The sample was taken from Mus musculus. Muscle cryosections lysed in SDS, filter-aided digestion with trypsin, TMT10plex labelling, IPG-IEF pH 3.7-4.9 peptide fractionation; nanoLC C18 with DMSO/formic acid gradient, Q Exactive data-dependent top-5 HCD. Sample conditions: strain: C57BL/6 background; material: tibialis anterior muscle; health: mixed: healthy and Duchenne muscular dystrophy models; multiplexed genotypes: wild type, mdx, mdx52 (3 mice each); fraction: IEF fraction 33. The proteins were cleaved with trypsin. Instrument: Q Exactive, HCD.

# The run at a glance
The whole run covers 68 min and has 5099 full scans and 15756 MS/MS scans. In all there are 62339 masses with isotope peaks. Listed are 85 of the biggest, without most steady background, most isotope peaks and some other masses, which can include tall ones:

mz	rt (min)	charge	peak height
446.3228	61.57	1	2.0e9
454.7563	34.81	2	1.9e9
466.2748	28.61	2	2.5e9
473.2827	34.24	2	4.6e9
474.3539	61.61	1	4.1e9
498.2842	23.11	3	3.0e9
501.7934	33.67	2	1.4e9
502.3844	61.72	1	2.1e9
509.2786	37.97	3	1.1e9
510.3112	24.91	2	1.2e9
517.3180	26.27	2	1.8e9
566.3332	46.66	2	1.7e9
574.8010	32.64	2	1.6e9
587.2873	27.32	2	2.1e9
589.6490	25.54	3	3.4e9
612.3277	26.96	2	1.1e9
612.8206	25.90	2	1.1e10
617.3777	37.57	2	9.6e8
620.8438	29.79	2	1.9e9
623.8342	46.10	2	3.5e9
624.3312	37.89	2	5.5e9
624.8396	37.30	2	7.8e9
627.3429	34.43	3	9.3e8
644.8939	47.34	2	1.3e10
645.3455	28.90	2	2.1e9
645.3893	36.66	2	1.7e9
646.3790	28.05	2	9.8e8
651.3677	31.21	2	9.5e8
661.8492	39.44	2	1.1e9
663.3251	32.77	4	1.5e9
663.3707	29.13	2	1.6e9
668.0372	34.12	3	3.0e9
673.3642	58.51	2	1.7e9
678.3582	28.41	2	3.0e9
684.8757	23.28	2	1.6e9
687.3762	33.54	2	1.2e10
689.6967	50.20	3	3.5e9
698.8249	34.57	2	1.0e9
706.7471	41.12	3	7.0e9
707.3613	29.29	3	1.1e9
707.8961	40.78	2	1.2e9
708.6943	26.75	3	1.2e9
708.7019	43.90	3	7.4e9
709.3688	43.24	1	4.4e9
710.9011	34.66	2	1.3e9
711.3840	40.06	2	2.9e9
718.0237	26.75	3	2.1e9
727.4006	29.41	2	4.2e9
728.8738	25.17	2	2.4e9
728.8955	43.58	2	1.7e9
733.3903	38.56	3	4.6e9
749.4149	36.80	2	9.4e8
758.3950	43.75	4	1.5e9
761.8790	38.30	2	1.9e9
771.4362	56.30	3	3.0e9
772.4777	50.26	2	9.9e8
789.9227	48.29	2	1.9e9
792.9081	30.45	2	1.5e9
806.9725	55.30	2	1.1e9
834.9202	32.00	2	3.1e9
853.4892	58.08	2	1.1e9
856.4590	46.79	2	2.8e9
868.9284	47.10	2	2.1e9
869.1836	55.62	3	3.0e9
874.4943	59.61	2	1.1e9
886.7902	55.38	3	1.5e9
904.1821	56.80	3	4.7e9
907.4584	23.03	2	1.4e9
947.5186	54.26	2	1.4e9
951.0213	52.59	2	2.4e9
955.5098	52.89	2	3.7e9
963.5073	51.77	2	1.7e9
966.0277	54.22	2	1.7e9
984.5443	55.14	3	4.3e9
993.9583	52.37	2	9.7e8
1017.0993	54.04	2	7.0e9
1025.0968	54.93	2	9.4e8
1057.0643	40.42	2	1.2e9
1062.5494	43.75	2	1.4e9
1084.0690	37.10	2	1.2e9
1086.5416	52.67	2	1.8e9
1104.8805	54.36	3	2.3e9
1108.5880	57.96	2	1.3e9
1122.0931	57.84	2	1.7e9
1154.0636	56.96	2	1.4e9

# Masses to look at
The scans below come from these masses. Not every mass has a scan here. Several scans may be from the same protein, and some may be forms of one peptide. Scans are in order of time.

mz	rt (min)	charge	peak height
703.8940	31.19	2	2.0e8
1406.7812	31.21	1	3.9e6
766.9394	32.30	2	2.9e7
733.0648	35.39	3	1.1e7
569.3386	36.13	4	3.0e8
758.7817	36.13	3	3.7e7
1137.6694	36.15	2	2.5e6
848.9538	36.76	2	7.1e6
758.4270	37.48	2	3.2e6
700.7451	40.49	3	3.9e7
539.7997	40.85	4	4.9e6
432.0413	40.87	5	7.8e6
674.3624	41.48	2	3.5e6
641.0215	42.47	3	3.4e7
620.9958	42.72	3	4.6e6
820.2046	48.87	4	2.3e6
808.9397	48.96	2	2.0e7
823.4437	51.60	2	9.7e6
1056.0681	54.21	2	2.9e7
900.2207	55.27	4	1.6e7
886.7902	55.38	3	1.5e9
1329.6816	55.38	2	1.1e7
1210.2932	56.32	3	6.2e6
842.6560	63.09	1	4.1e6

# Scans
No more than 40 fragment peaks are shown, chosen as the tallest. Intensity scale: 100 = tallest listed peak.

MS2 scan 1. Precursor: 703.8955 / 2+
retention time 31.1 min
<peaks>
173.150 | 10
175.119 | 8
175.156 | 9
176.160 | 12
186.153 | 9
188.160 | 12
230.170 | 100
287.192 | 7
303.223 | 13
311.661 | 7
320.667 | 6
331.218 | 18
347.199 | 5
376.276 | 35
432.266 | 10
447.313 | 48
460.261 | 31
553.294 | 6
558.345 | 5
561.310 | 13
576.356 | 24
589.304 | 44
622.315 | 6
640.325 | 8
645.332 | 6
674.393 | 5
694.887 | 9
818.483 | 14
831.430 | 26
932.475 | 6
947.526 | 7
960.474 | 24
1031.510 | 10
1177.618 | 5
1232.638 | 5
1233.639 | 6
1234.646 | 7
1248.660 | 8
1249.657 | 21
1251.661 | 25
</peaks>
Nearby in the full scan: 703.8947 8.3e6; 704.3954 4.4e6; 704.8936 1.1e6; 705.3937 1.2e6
Peaks accounted for: tag ion at 230.170, a1+ at 303.223, b1+ at 331.218, y1+ at 376.276, a2+ at 432.266, y2+ at 447.313, b2+ at 460.261, y3-H2O+ at 558.345, a3+ at 561.310, y3+ at 576.356, b3+ at 589.304, precursor-H2O++ at 694.887, y5+ at 818.483, b5+ at 831.430, a6+ at 932.475, y6+ at 947.526, b6+ at 960.474, b7+ at 1031.510
Peptide matches:
* (tmt)-TEELEEAK(tmt) [0.99]
From: Myosin-4 (Myh4, Q5SX39) (or a close relative)

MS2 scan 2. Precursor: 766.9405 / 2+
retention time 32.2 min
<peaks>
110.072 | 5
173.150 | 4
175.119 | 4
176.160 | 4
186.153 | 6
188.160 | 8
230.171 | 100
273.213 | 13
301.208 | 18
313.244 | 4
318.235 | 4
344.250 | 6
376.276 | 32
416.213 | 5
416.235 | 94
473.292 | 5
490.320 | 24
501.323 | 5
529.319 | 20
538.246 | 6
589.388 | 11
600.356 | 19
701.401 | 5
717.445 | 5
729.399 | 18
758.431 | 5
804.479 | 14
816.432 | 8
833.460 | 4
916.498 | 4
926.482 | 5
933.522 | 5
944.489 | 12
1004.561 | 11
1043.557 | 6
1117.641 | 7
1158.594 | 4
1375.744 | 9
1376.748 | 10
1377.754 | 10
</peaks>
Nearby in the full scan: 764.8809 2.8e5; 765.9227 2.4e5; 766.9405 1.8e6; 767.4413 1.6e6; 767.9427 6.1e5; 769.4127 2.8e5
Peaks accounted for: tag ion at 230.171, a1+ at 273.213, b1+ at 301.208, y1+ at 376.276, b2+ at 416.235, y2-NH3+ at 473.292, y2+ at 490.320, a3+ at 501.323, b3+ at 529.319, y3+ at 589.388, b4+ at 600.356, a5+ at 701.401, y4+ at 717.445, b5+ at 729.399, precursor-NH3++ at 758.431, y5+ at 804.479, b6+ at 816.432, y6-NH3+ at 916.498, b7-H2O+ at 926.482, y6+ at 933.522, b7+ at 944.489, y7+ at 1004.561, b8+ at 1043.557, y8+ at 1117.641
Peptide matches:
* (tmt)-ADIAESQVNK(tmt) [0.99]
From: Myosin-4 (Myh4, Q5SX39) (or a close relative)

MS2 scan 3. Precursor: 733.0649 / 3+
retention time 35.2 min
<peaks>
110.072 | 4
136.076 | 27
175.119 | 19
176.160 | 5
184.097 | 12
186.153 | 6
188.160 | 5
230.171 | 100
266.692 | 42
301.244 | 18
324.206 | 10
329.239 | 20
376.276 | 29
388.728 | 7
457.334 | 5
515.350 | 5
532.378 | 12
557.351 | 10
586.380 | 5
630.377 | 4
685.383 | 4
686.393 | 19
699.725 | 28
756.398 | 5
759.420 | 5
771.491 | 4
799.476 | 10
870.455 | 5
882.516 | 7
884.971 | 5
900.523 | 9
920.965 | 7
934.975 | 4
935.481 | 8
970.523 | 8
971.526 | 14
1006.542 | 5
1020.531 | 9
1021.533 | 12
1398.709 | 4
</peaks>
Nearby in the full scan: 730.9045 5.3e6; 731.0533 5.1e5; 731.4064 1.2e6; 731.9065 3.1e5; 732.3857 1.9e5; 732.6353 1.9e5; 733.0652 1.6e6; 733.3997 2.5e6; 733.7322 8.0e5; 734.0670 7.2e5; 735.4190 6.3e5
Peaks accounted for: immonium Y at 136.076, tag ion at 230.171, y2++ at 266.692, a1+ at 301.244, y3++ at 324.206, b1+ at 329.239, y1+ at 376.276, y4++ at 388.728, y2-NH3+ at 515.350, y2+ at 532.378, b2+ at 557.351, y3-NH3+ at 630.377, b3+ at 686.393, y10++ at 756.398, y4-NH3+ at 759.420, b4+ at 799.476, b5-H2O+ at 882.516, b5+ at 900.523, y12++ at 934.975, y12++ M+1 at 935.481, y6+ at 1006.542, y9+ at 1398.709
Peptide matches:
* (tmt)-VK(succ)ELTYQTEEDRK(tmt) [0.90]
From: Myosin-4 (Myh4, Q5SX39) (or a close relative)

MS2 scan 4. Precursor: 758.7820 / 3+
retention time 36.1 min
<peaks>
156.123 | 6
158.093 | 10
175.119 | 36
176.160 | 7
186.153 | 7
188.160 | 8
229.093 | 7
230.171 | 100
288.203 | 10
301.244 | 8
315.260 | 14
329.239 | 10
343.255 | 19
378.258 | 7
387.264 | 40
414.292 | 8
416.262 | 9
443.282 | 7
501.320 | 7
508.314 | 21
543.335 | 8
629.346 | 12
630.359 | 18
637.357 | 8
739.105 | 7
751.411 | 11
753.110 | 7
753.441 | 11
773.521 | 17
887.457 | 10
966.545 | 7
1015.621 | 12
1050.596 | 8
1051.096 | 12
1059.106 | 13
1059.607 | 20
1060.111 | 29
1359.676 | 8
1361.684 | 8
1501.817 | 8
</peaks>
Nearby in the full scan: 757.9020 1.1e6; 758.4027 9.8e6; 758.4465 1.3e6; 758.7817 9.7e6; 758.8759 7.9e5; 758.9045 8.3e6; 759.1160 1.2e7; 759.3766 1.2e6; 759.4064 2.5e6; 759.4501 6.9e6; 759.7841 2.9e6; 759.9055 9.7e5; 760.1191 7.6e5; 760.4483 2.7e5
Peaks accounted for: y1-NH3+ at 158.093, y1+ at 175.119, tag ion at 230.171, a1+ at 315.260, b1+ at 343.255, y4++ at 387.264, b2+ at 414.292, y6++ at 501.320, b5++ at 508.314, b3+ at 543.335, y8++ at 630.359, b7++ at 637.357, b9++ at 751.411, precursor-NH3+++ at 753.110, precursor-NH3+++ M+1 at 753.441, y4+ at 773.521, y12++ at 966.545, b5+ at 1015.621, b9+ at 1501.817
Peptide matches:
* (tmt)-IAEK(tmt)DEEIDQLK(tmt)R [0.99]
From: Myosin-4 (Myh4, Q5SX39) (or a close relative)

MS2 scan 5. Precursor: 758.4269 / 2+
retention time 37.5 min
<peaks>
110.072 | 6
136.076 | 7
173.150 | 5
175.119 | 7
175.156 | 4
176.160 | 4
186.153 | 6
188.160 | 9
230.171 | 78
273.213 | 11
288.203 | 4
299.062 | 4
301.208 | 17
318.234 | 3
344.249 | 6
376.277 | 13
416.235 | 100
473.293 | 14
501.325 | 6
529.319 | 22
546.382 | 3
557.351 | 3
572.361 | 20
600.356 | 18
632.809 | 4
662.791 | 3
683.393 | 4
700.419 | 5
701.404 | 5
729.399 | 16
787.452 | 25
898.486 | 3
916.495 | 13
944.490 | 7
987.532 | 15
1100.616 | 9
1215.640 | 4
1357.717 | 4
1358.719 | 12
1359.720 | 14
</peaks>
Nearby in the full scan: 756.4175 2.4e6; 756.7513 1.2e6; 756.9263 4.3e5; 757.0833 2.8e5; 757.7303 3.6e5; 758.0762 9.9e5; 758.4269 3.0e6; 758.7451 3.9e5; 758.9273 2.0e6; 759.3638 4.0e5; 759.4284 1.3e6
Compared with scan 2, the neutral mass is about 17.03 Da lighter. The peaks in common include scan 2's b1+, b2+, b3+, b4+, b5+, b7+ and y1+. Shifted by that mass: scan 2's y2+ to 473.293, y3+ to 572.361, y4+ to 700.419, y5+ to 787.452, y6+ to 916.495.
Peaks accounted for: tag ion at 230.171, a1+ at 273.213, b1+ at 301.208, y1+ at 376.277, b2+ at 416.235, y2+ at 473.293, a3+ at 501.325, b3+ at 529.319, y3+ at 572.361, b4+ at 600.356, y4-NH3+ at 683.393, y4+ at 700.419, a5+ at 701.404, b5+ at 729.399, y5+ at 787.452, y6-H2O+ at 898.486, y6+ at 916.495, b7+ at 944.490, y7+ at 987.532, y8+ at 1100.616, y9+ at 1215.640
Peptide matches:
* (tmt)-ADIAESQVN(-nh3)K(tmt) [0.75]
From: Myosin-4 (Myh4, Q5SX39) (or a close relative), if the peptide is right

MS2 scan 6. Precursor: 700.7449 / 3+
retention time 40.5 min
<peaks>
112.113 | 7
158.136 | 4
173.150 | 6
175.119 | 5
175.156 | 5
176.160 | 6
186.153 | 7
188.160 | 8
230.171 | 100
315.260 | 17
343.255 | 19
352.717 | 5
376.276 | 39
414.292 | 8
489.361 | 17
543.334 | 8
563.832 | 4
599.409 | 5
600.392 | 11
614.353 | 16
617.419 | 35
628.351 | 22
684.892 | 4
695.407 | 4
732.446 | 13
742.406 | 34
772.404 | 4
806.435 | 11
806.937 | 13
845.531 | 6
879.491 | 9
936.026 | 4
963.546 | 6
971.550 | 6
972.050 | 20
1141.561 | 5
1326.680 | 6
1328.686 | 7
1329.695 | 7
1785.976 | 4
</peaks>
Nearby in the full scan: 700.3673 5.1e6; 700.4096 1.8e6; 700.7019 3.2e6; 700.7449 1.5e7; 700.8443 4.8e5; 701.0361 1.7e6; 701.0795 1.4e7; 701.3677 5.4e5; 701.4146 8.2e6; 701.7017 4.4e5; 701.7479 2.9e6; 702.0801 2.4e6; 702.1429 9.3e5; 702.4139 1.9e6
Compared with scan 4, this peptide measures about 174.11 Da lighter. The peaks in common include scan 4's b1+, b2+ and b3+. Moved by the same mass, divided by the ion's charge: scan 4's y12++ to 879.491 (y11++ here).
Peaks accounted for: tag ion at 230.171, a1+ at 315.260, b1+ at 343.255, y1+ at 376.276, b2+ at 414.292, y2+ at 489.361, b3+ at 543.334, b6++ at 563.832, y3-H2O+ at 599.409, y3-NH3+ at 600.392, y3+ at 617.419, b7++ at 628.351, b8++ at 684.892, y4+ at 732.446, b9++ at 742.406, b10++ at 806.435, b10++ M+1 at 806.937, y5+ at 845.531, y11++ at 879.491
Peptide matches:
* (tmt)-IAEK(tmt)D(-h2o)EEIDQLK(tmt) [0.80]
* (tmt)-IAEK(tmt)DE(-h2o)EIDQLK(tmt) [0.10]
Positional isomers that this scan does not fully resolve.
From: Myosin-4 (Myh4, Q5SX39) (or a close relative)

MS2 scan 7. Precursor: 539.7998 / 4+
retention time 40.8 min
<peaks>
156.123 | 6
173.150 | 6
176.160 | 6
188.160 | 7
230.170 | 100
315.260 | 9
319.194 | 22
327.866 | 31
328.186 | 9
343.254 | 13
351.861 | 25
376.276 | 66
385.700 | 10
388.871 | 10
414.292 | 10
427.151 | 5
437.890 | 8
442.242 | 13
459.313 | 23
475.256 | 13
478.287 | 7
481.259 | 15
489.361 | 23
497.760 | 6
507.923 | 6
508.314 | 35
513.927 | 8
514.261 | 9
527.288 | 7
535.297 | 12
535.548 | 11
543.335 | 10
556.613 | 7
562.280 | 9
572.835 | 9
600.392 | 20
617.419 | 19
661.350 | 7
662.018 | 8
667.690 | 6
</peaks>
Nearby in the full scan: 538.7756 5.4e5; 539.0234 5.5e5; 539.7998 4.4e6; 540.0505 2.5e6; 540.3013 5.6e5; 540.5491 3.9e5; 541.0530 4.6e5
Relative to scan 4, this peptide measures about 118.15 Da lighter. Recurring here: that scan's b1+, b2+, b3+ and b5++. Moved by the same mass, divided by the ion's charge: that scan's y6++ to 442.242 (y5++ here).
Peaks accounted for: tag ion at 230.170, a1+ at 315.260, b1+ at 343.254, y1+ at 376.276, y4++ at 385.700, b2+ at 414.292, y5++ at 442.242, y2+ at 489.361, y6-H2O++ at 497.760, b5++ at 508.314, precursor-H2O++++ at 535.297, precursor-NH3++++ at 535.548, b3+ at 543.335, y7-H2O++ at 562.280, b6++ at 572.835, y3-NH3+ at 600.392, y3+ at 617.419
Peptide matches:
* (tmt)-IAEK(tmt)DEEIDQLK(tmt) with a calcium ion in place of two protons (+37.947 Da) (unlocalised) [0.90]
From: Myosin-4 (Myh4, Q5SX39) (or a close relative)

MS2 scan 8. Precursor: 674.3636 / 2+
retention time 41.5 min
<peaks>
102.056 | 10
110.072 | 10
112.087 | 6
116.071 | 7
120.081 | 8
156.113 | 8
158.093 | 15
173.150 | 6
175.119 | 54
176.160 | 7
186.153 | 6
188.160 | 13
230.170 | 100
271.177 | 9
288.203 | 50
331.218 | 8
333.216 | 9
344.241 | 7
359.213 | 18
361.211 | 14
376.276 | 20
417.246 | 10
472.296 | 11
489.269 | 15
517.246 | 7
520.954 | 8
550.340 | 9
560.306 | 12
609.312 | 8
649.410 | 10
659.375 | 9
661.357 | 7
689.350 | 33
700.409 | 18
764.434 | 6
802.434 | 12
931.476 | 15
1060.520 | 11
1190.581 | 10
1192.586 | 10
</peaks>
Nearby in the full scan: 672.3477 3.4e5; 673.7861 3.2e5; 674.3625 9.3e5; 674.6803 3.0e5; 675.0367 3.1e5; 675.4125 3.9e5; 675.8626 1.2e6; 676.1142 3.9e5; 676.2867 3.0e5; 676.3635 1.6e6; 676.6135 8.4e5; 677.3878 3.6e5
Peaks accounted for: immonium E at 102.056, immonium R-NH3 at 112.087, y1-NH3+ at 158.093, y1+ at 175.119, tag ion at 230.170, y2-NH3+ at 271.177, y2+ at 288.203, a1+ at 333.216, b1+ at 361.211, y3+ at 417.246, b2+ at 489.269, b3+ at 560.306, y5+ at 659.375, a4+ at 661.357, b4+ at 689.350, b5+ at 802.434, b6+ at 931.476, b7+ at 1060.520
Peptide matches:
* (tmt)-MQAEIEELR [0.99]
From: Myosin-4 (Myh4, Q5SX39)

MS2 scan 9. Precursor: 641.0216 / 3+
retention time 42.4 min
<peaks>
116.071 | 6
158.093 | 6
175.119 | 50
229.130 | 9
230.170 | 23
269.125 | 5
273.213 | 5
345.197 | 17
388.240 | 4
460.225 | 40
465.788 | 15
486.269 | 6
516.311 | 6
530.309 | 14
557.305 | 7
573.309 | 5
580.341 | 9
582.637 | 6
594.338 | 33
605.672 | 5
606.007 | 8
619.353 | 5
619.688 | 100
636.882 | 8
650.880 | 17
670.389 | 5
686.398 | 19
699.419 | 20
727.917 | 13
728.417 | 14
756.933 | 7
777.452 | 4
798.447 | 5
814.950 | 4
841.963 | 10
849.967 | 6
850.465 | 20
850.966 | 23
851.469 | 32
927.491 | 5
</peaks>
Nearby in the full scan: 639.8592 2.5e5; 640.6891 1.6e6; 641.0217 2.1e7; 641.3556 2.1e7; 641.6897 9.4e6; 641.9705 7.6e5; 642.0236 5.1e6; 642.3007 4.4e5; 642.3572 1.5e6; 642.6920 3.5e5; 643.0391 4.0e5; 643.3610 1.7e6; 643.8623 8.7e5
Peaks accounted for: y1-NH3+ at 158.093, y1+ at 175.119, tag ion at 230.170, b1+ at 345.197, b2+ at 460.225, b4++ at 465.788, y4-CH4SO+ at 486.269, b5++ at 530.309, y5-CH4SO+ at 557.305, b3+ at 573.309, b6++ at 594.338, precursor-CH4SO+++ at 619.688, b7++ at 650.880, y6-CH4SO+ at 670.389, b8++ at 686.398, y7-CH4SO+ at 798.447, y8-CH4SO+ at 927.491
Peptide matches:
* (tmt)-DDLK(tmt)EQLAM(ox)VER [0.99]
From: Myosin-4 (Myh4, Q5SX39)

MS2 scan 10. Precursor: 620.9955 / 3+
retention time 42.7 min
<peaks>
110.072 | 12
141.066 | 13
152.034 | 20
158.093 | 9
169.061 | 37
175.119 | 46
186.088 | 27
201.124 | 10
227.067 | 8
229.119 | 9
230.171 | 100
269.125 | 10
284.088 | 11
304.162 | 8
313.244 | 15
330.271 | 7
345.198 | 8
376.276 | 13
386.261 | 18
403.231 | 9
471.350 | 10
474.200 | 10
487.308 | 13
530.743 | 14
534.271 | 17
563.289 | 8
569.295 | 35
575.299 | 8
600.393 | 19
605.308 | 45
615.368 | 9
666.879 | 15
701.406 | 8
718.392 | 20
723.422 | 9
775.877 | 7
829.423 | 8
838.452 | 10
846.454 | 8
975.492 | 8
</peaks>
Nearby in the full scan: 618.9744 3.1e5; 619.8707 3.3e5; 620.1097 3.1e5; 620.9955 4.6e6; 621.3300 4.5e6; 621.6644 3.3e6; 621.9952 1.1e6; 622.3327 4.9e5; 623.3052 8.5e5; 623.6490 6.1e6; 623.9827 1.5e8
Peaks accounted for: a2+ at 158.093, b2-NH3+ at 169.061, y1+ at 175.119, b2+ at 186.088, int. DL-CO at 201.124, int. DL at 229.119, tag ion at 230.171, b3-NH3+ at 284.088, y2+ at 304.162, y3+ at 403.231, int. LK(tmt) at 471.350, int. K(tmt)E at 487.308, y4+ at 534.271, b8-H2O++ at 563.289, int. LK(tmt)E at 600.393, y5+ at 605.308, int. K(tmt)EQ at 615.368, y9++ at 666.879, int. DDLK(tmt) at 701.406, y6+ at 718.392, y10++ at 723.422, y7-NH3+ at 829.423, y12++ at 838.452, y7+ at 846.454, y8+ at 975.492
Peptide matches:
* GQDDLK(tmt)EQLAMVER [0.99]
From: Myosin-4 (Myh4, Q5SX39)

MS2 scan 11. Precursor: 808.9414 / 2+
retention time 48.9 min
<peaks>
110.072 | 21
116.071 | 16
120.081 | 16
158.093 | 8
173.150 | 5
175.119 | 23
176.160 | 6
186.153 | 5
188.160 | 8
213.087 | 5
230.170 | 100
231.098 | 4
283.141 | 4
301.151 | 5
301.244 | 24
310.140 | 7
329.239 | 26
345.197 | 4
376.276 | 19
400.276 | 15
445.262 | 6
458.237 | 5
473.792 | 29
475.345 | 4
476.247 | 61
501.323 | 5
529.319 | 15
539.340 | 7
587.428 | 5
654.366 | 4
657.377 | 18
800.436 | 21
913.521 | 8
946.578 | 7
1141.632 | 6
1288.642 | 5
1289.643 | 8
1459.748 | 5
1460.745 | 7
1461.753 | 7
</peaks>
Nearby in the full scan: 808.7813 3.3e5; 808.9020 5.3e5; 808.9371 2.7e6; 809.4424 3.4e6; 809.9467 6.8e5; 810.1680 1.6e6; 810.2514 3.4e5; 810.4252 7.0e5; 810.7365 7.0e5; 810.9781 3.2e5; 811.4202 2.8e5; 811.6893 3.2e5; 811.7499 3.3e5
Peaks accounted for: y1-NH3+ at 158.093, y1+ at 175.119, int. SE(me)-H2O at 213.087, tag ion at 230.170, int. SE(me) at 231.098, y2-NH3+ at 301.151, a1+ at 301.244, b1+ at 329.239, b2+ at 400.276, y4-H2O+ at 458.237, y4+ at 476.247, a3+ at 501.323, b3+ at 529.319, b4+ at 657.377, b5+ at 800.436, b6+ at 913.521, b8+ at 1141.632, y11+ at 1288.642, y11+ M+1 at 1289.643
Peptide matches:
* (tmt)-VAEQE(me)LLDASE(me)R [0.90]
From: Myosin-4 (Myh4, Q5SX39)

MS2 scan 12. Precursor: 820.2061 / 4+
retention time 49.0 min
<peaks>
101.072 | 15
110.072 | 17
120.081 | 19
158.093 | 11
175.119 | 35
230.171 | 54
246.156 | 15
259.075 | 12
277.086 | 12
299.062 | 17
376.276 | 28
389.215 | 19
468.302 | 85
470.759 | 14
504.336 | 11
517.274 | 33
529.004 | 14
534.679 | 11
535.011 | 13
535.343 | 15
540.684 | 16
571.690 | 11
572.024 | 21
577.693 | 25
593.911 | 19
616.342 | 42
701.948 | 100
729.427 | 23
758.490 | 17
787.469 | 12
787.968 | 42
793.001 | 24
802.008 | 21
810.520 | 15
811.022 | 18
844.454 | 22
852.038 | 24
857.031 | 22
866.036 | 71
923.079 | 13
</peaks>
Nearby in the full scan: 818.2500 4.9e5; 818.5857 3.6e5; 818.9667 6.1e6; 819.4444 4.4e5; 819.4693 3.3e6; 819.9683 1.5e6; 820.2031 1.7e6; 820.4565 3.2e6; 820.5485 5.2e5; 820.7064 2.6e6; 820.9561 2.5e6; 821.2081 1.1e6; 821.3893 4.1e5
Peaks accounted for: immonium Q at 101.072, y1-NH3+ at 158.093, y1+ at 175.119, tag ion at 230.171, y2+ at 246.156, int. EM(ox)-H2O at 259.075, int. EM(ox) at 277.086, y3+ at 389.215, b6+++ at 468.302, y4+ at 517.274, b8+++ at 535.011, b8+++ M+1 at 535.343, b9+++ at 577.693, b4++ at 593.911, y5+ at 616.342, b6++ at 701.948, y6+ at 729.427, b7++ at 758.490, b8-H2O++ at 793.001, b8++ at 802.008, y7+ at 844.454, b9-H2O++ at 857.031, b9++ at 866.036
Peptide matches:
* (tmt)-K(tmt)K(tmt)LETDISQIQGEM(ox)EDIVQE(me)AR [0.90]
From: Myosin-4 (Myh4, Q5SX39) (or a close relative)

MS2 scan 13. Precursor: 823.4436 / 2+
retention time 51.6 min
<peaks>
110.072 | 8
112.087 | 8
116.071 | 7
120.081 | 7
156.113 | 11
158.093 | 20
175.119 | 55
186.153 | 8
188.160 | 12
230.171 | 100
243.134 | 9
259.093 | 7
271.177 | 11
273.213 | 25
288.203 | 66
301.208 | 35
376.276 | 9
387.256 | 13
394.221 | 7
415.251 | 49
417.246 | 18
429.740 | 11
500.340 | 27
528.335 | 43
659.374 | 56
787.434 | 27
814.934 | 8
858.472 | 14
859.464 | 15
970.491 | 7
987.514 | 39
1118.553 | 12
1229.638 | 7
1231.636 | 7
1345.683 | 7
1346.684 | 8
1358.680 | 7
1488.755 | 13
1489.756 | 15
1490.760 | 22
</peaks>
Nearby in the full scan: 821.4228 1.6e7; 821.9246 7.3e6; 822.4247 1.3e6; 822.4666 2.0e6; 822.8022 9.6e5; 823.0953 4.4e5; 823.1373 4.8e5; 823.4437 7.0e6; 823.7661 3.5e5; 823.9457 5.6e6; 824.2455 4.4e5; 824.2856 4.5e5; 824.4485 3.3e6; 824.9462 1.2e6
Compared with scan 8, the neutral mass is about 298.16 Da heavier. Shared peaks include that scan's y1+, y2+ and y3+. Moved by the same mass: that scan's b1+ to 659.374 (b4+ here), b2+ to 787.434 (b5+ here), b3+ to 858.472 (b6+ here), b4+ to 987.514 (b7+ here), b6+ to 1229.638 (b9+ here).
Peaks accounted for: immonium R-NH3 at 112.087, y1-NH3+ at 158.093, y1+ at 175.119, tag ion at 230.171, int. EI at 243.134, int. EE at 259.093, y2-NH3+ at 271.177, a1+ at 273.213, y2+ at 288.203, b1+ at 301.208, a2+ at 387.256, b2+ at 415.251, y3+ at 417.246, a3+ at 500.340, b3+ at 528.335, b4+ at 659.374, b5+ at 787.434, precursor-NH3++ at 814.934, b6+ at 858.472, b7-NH3+ at 970.491, b7+ at 987.514, y9+ at 1118.553, b9+ at 1229.638, y10+ at 1231.636, y11+ at 1345.683, y11+ M+1 at 1346.684, b10+ at 1358.680
Peptide matches:
* (tmt)-ANLMQAEIEELR [0.99]
From: Myosin-4 (Myh4, Q5SX39)

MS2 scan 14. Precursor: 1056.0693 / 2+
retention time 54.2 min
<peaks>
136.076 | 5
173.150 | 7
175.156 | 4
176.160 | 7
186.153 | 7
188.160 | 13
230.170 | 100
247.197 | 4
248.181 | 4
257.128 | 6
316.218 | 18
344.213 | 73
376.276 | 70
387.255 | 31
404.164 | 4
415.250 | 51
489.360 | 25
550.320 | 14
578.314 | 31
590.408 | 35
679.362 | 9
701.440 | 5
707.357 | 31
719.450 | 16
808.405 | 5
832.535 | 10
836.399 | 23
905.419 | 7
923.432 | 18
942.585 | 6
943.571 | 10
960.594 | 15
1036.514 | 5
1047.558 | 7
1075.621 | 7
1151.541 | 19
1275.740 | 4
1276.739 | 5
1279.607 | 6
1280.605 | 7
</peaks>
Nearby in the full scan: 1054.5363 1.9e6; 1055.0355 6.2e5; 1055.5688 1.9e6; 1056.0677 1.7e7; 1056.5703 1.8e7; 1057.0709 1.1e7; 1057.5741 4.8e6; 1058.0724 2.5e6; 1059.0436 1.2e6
Peaks accounted for: immonium Y at 136.076, tag ion at 230.170, a1+ at 316.218, b1+ at 344.213, y1+ at 376.276, a2+ at 387.255, b2+ at 415.250, y2+ at 489.360, a3+ at 550.320, b3+ at 578.314, y3+ at 590.408, a4+ at 679.362, y4-H2O+ at 701.440, b4+ at 707.357, y4+ at 719.450, a5+ at 808.405, y5+ at 832.535, b5+ at 836.399, b6-H2O+ at 905.419, b6+ at 923.432, y6-H2O+ at 942.585, y6-NH3+ at 943.571, y6+ at 960.594, b7+ at 1036.514, precursor-NH3++ at 1047.558, y7+ at 1075.621, b8+ at 1151.541, y9+ at 1275.740, y9+ M+1 at 1276.739, b9+ at 1279.607, b9+ M+1 at 1280.605
Peptide matches:
* (tmt)-NAYEESLDQLETLK(tmt) [0.99]
From: Myosin-4 (Myh4, Q5SX39) (or a close relative)

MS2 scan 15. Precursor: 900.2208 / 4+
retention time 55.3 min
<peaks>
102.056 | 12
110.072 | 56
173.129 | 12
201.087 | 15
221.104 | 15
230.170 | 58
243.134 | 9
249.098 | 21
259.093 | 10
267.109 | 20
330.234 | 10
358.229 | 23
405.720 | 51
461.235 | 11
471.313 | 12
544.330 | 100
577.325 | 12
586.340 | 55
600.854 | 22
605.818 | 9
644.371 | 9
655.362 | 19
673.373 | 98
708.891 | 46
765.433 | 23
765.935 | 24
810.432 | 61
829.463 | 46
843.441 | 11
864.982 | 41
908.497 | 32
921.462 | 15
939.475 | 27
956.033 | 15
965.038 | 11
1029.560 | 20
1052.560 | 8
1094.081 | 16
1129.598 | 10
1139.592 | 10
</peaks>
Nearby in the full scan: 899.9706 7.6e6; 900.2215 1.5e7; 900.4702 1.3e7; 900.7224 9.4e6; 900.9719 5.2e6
Peaks accounted for: -
Peptide matches: not identified

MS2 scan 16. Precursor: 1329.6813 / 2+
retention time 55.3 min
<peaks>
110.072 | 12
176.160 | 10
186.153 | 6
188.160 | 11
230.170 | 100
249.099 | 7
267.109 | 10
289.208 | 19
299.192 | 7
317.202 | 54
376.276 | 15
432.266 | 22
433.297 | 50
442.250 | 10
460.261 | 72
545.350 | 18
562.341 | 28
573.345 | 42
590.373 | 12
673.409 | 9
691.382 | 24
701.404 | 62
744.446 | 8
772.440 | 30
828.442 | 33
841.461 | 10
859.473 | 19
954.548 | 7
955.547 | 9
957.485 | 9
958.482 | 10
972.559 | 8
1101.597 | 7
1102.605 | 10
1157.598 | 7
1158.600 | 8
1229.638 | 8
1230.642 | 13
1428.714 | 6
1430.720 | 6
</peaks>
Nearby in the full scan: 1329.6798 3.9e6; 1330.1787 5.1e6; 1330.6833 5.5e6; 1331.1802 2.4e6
Peaks accounted for: immonium H at 110.072, tag ion at 230.170, int. EH-H2O at 249.099, int. EH at 267.109, a1+ at 289.208, b1+ at 317.202, y1+ at 376.276, a2+ at 432.266, y2+ at 433.297, b2-H2O+ at 442.250, b2+ at 460.261, a3+ at 545.350, y3+ at 562.341, b3+ at 573.345, a4+ at 673.409, y4+ at 691.382, b4+ at 701.404, a5+ at 744.446, b5+ at 772.440, y5+ at 828.442, b6-H2O+ at 841.461, b6+ at 859.473, b7-H2O+ at 954.548, y6+ at 957.485, y6+ M+1 at 958.482, b7+ at 972.559, b8+ at 1101.597, y8+ at 1157.598, y8+ M+1 at 1158.600, b9+ at 1230.642, y11+ at 1428.714, b11+ at 1430.720
Peptide matches:
* (tmt)-SE(me)LQASLEEAEASLEHEEGK(tmt) [0.90]
From: Myosin-4 (Myh4, Q5SX39)

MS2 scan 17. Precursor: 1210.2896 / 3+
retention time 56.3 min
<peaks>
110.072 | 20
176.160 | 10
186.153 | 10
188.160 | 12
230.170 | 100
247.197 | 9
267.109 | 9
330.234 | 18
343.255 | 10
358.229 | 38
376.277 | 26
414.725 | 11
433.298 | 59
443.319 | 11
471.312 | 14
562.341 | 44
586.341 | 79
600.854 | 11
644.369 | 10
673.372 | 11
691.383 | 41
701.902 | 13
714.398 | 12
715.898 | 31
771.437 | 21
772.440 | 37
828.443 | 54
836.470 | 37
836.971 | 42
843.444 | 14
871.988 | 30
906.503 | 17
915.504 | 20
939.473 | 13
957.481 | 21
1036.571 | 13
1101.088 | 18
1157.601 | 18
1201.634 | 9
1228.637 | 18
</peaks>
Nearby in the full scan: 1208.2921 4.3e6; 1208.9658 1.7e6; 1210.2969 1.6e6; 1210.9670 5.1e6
Against scan 16, the neutral mass is about 970.50 Da heavier. Recurring here: scan 16's y1+, y2+, y3+, y4+, y5+, y6+ and y8+.
Peaks accounted for: immonium H at 110.072, tag ion at 230.170, int. EH at 267.109, a1+ at 330.234, b1+ at 358.229, y1+ at 376.277, y5++ at 414.725, y2+ at 433.298, a2+ at 443.319, b2+ at 471.312, y3+ at 562.341, b3+ at 586.341, b6++ at 600.854, b7++ at 644.369, y4-H2O+ at 673.372, y4+ at 691.383, b4+ at 714.398, b8++ at 715.898, b9++ at 772.440, y5+ at 828.443, b10++ at 836.470, b10++ M+1 at 836.971, b5+ at 843.444, b11++ at 871.988, b12-H2O++ at 906.503, b12++ at 915.504, y6-H2O+ at 939.473, y6+ at 957.481, b14++ at 1036.571, b15++ at 1101.088, y8+ at 1157.601, y9+ at 1228.637
Peptide matches:
* (tmt)-QIDQEK(tmt)SE(me)LQASLEEAEASLEHEEGK(tmt) [0.90]
From: Myosin-4 (Myh4, Q5SX39)

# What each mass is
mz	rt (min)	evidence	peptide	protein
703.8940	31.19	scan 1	(tmt)-TEELEEAK(tmt)	Myh4 (or a close relative)
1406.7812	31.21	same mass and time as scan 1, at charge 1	(tmt)-TEELEEAK(tmt)	Myh4 (or a close relative)
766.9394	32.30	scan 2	(tmt)-ADIAESQVNK(tmt)	Myh4 (or a close relative)
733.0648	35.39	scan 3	(tmt)-VK(succ)ELTYQTEEDRK(tmt)	Myh4 (or a close relative)
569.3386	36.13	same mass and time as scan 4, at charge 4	(tmt)-IAEK(tmt)DEEIDQLK(tmt)R	Myh4 (or a close relative)
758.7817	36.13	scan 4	(tmt)-IAEK(tmt)DEEIDQLK(tmt)R	Myh4 (or a close relative)
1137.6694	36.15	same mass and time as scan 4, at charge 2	(tmt)-IAEK(tmt)DEEIDQLK(tmt)R	Myh4 (or a close relative)
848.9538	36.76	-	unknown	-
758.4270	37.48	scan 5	(tmt)-ADIAESQVN(-nh3)K(tmt) (uncertain)	Myh4 (or a close relative), if the peptide is right
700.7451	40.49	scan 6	(tmt)-IAEK(tmt)D(-h2o)EEIDQLK(tmt) (site uncertain)	Myh4 (or a close relative)
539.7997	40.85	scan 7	(tmt)-IAEK(tmt)DEEIDQLK(tmt) plus a calcium ion in place of two protons (+37.947 Da), site not determined	Myh4 (or a close relative)
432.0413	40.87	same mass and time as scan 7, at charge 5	(tmt)-IAEK(tmt)DEEIDQLK(tmt) plus a calcium ion in place of two protons (+37.947 Da), site not determined	Myh4 (or a close relative)
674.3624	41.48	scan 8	(tmt)-MQAEIEELR	Myh4
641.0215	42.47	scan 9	(tmt)-DDLK(tmt)EQLAM(ox)VER	Myh4
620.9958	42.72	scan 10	GQDDLK(tmt)EQLAMVER	Myh4
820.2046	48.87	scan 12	(tmt)-K(tmt)K(tmt)LETDISQIQGEM(ox)EDIVQE(me)AR	Myh4 (or a close relative)
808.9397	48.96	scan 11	(tmt)-VAEQE(me)LLDASE(me)R	Myh4
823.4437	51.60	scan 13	(tmt)-ANLMQAEIEELR	Myh4
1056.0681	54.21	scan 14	(tmt)-NAYEESLDQLETLK(tmt)	Myh4 (or a close relative)
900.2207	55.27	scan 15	unknown	-
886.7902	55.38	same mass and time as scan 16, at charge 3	(tmt)-SE(me)LQASLEEAEASLEHEEGK(tmt)	Myh4
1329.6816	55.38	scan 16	(tmt)-SE(me)LQASLEEAEASLEHEEGK(tmt)	Myh4
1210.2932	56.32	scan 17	(tmt)-QIDQEK(tmt)SE(me)LQASLEEAEASLEHEEGK(tmt)	Myh4
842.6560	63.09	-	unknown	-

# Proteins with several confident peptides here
- Scans 1, 2, 3, 4, 6, 7, 8, 9, 10, 11, 12, 13, 14, 16 and 17: 14 peptides of Myosin-4 (Myh4, Q5SX39). These scans cover residues 1387-1394, 1490-1503, 1536-1561, 1580-1592, 1667-1680, 1682-1693, 1705-1716, 1732-1753, 1851-1863 and 1914-1923 of its 1939 residues. 7 of the peptides could also come from a close relative. Scan 5 may belong here too.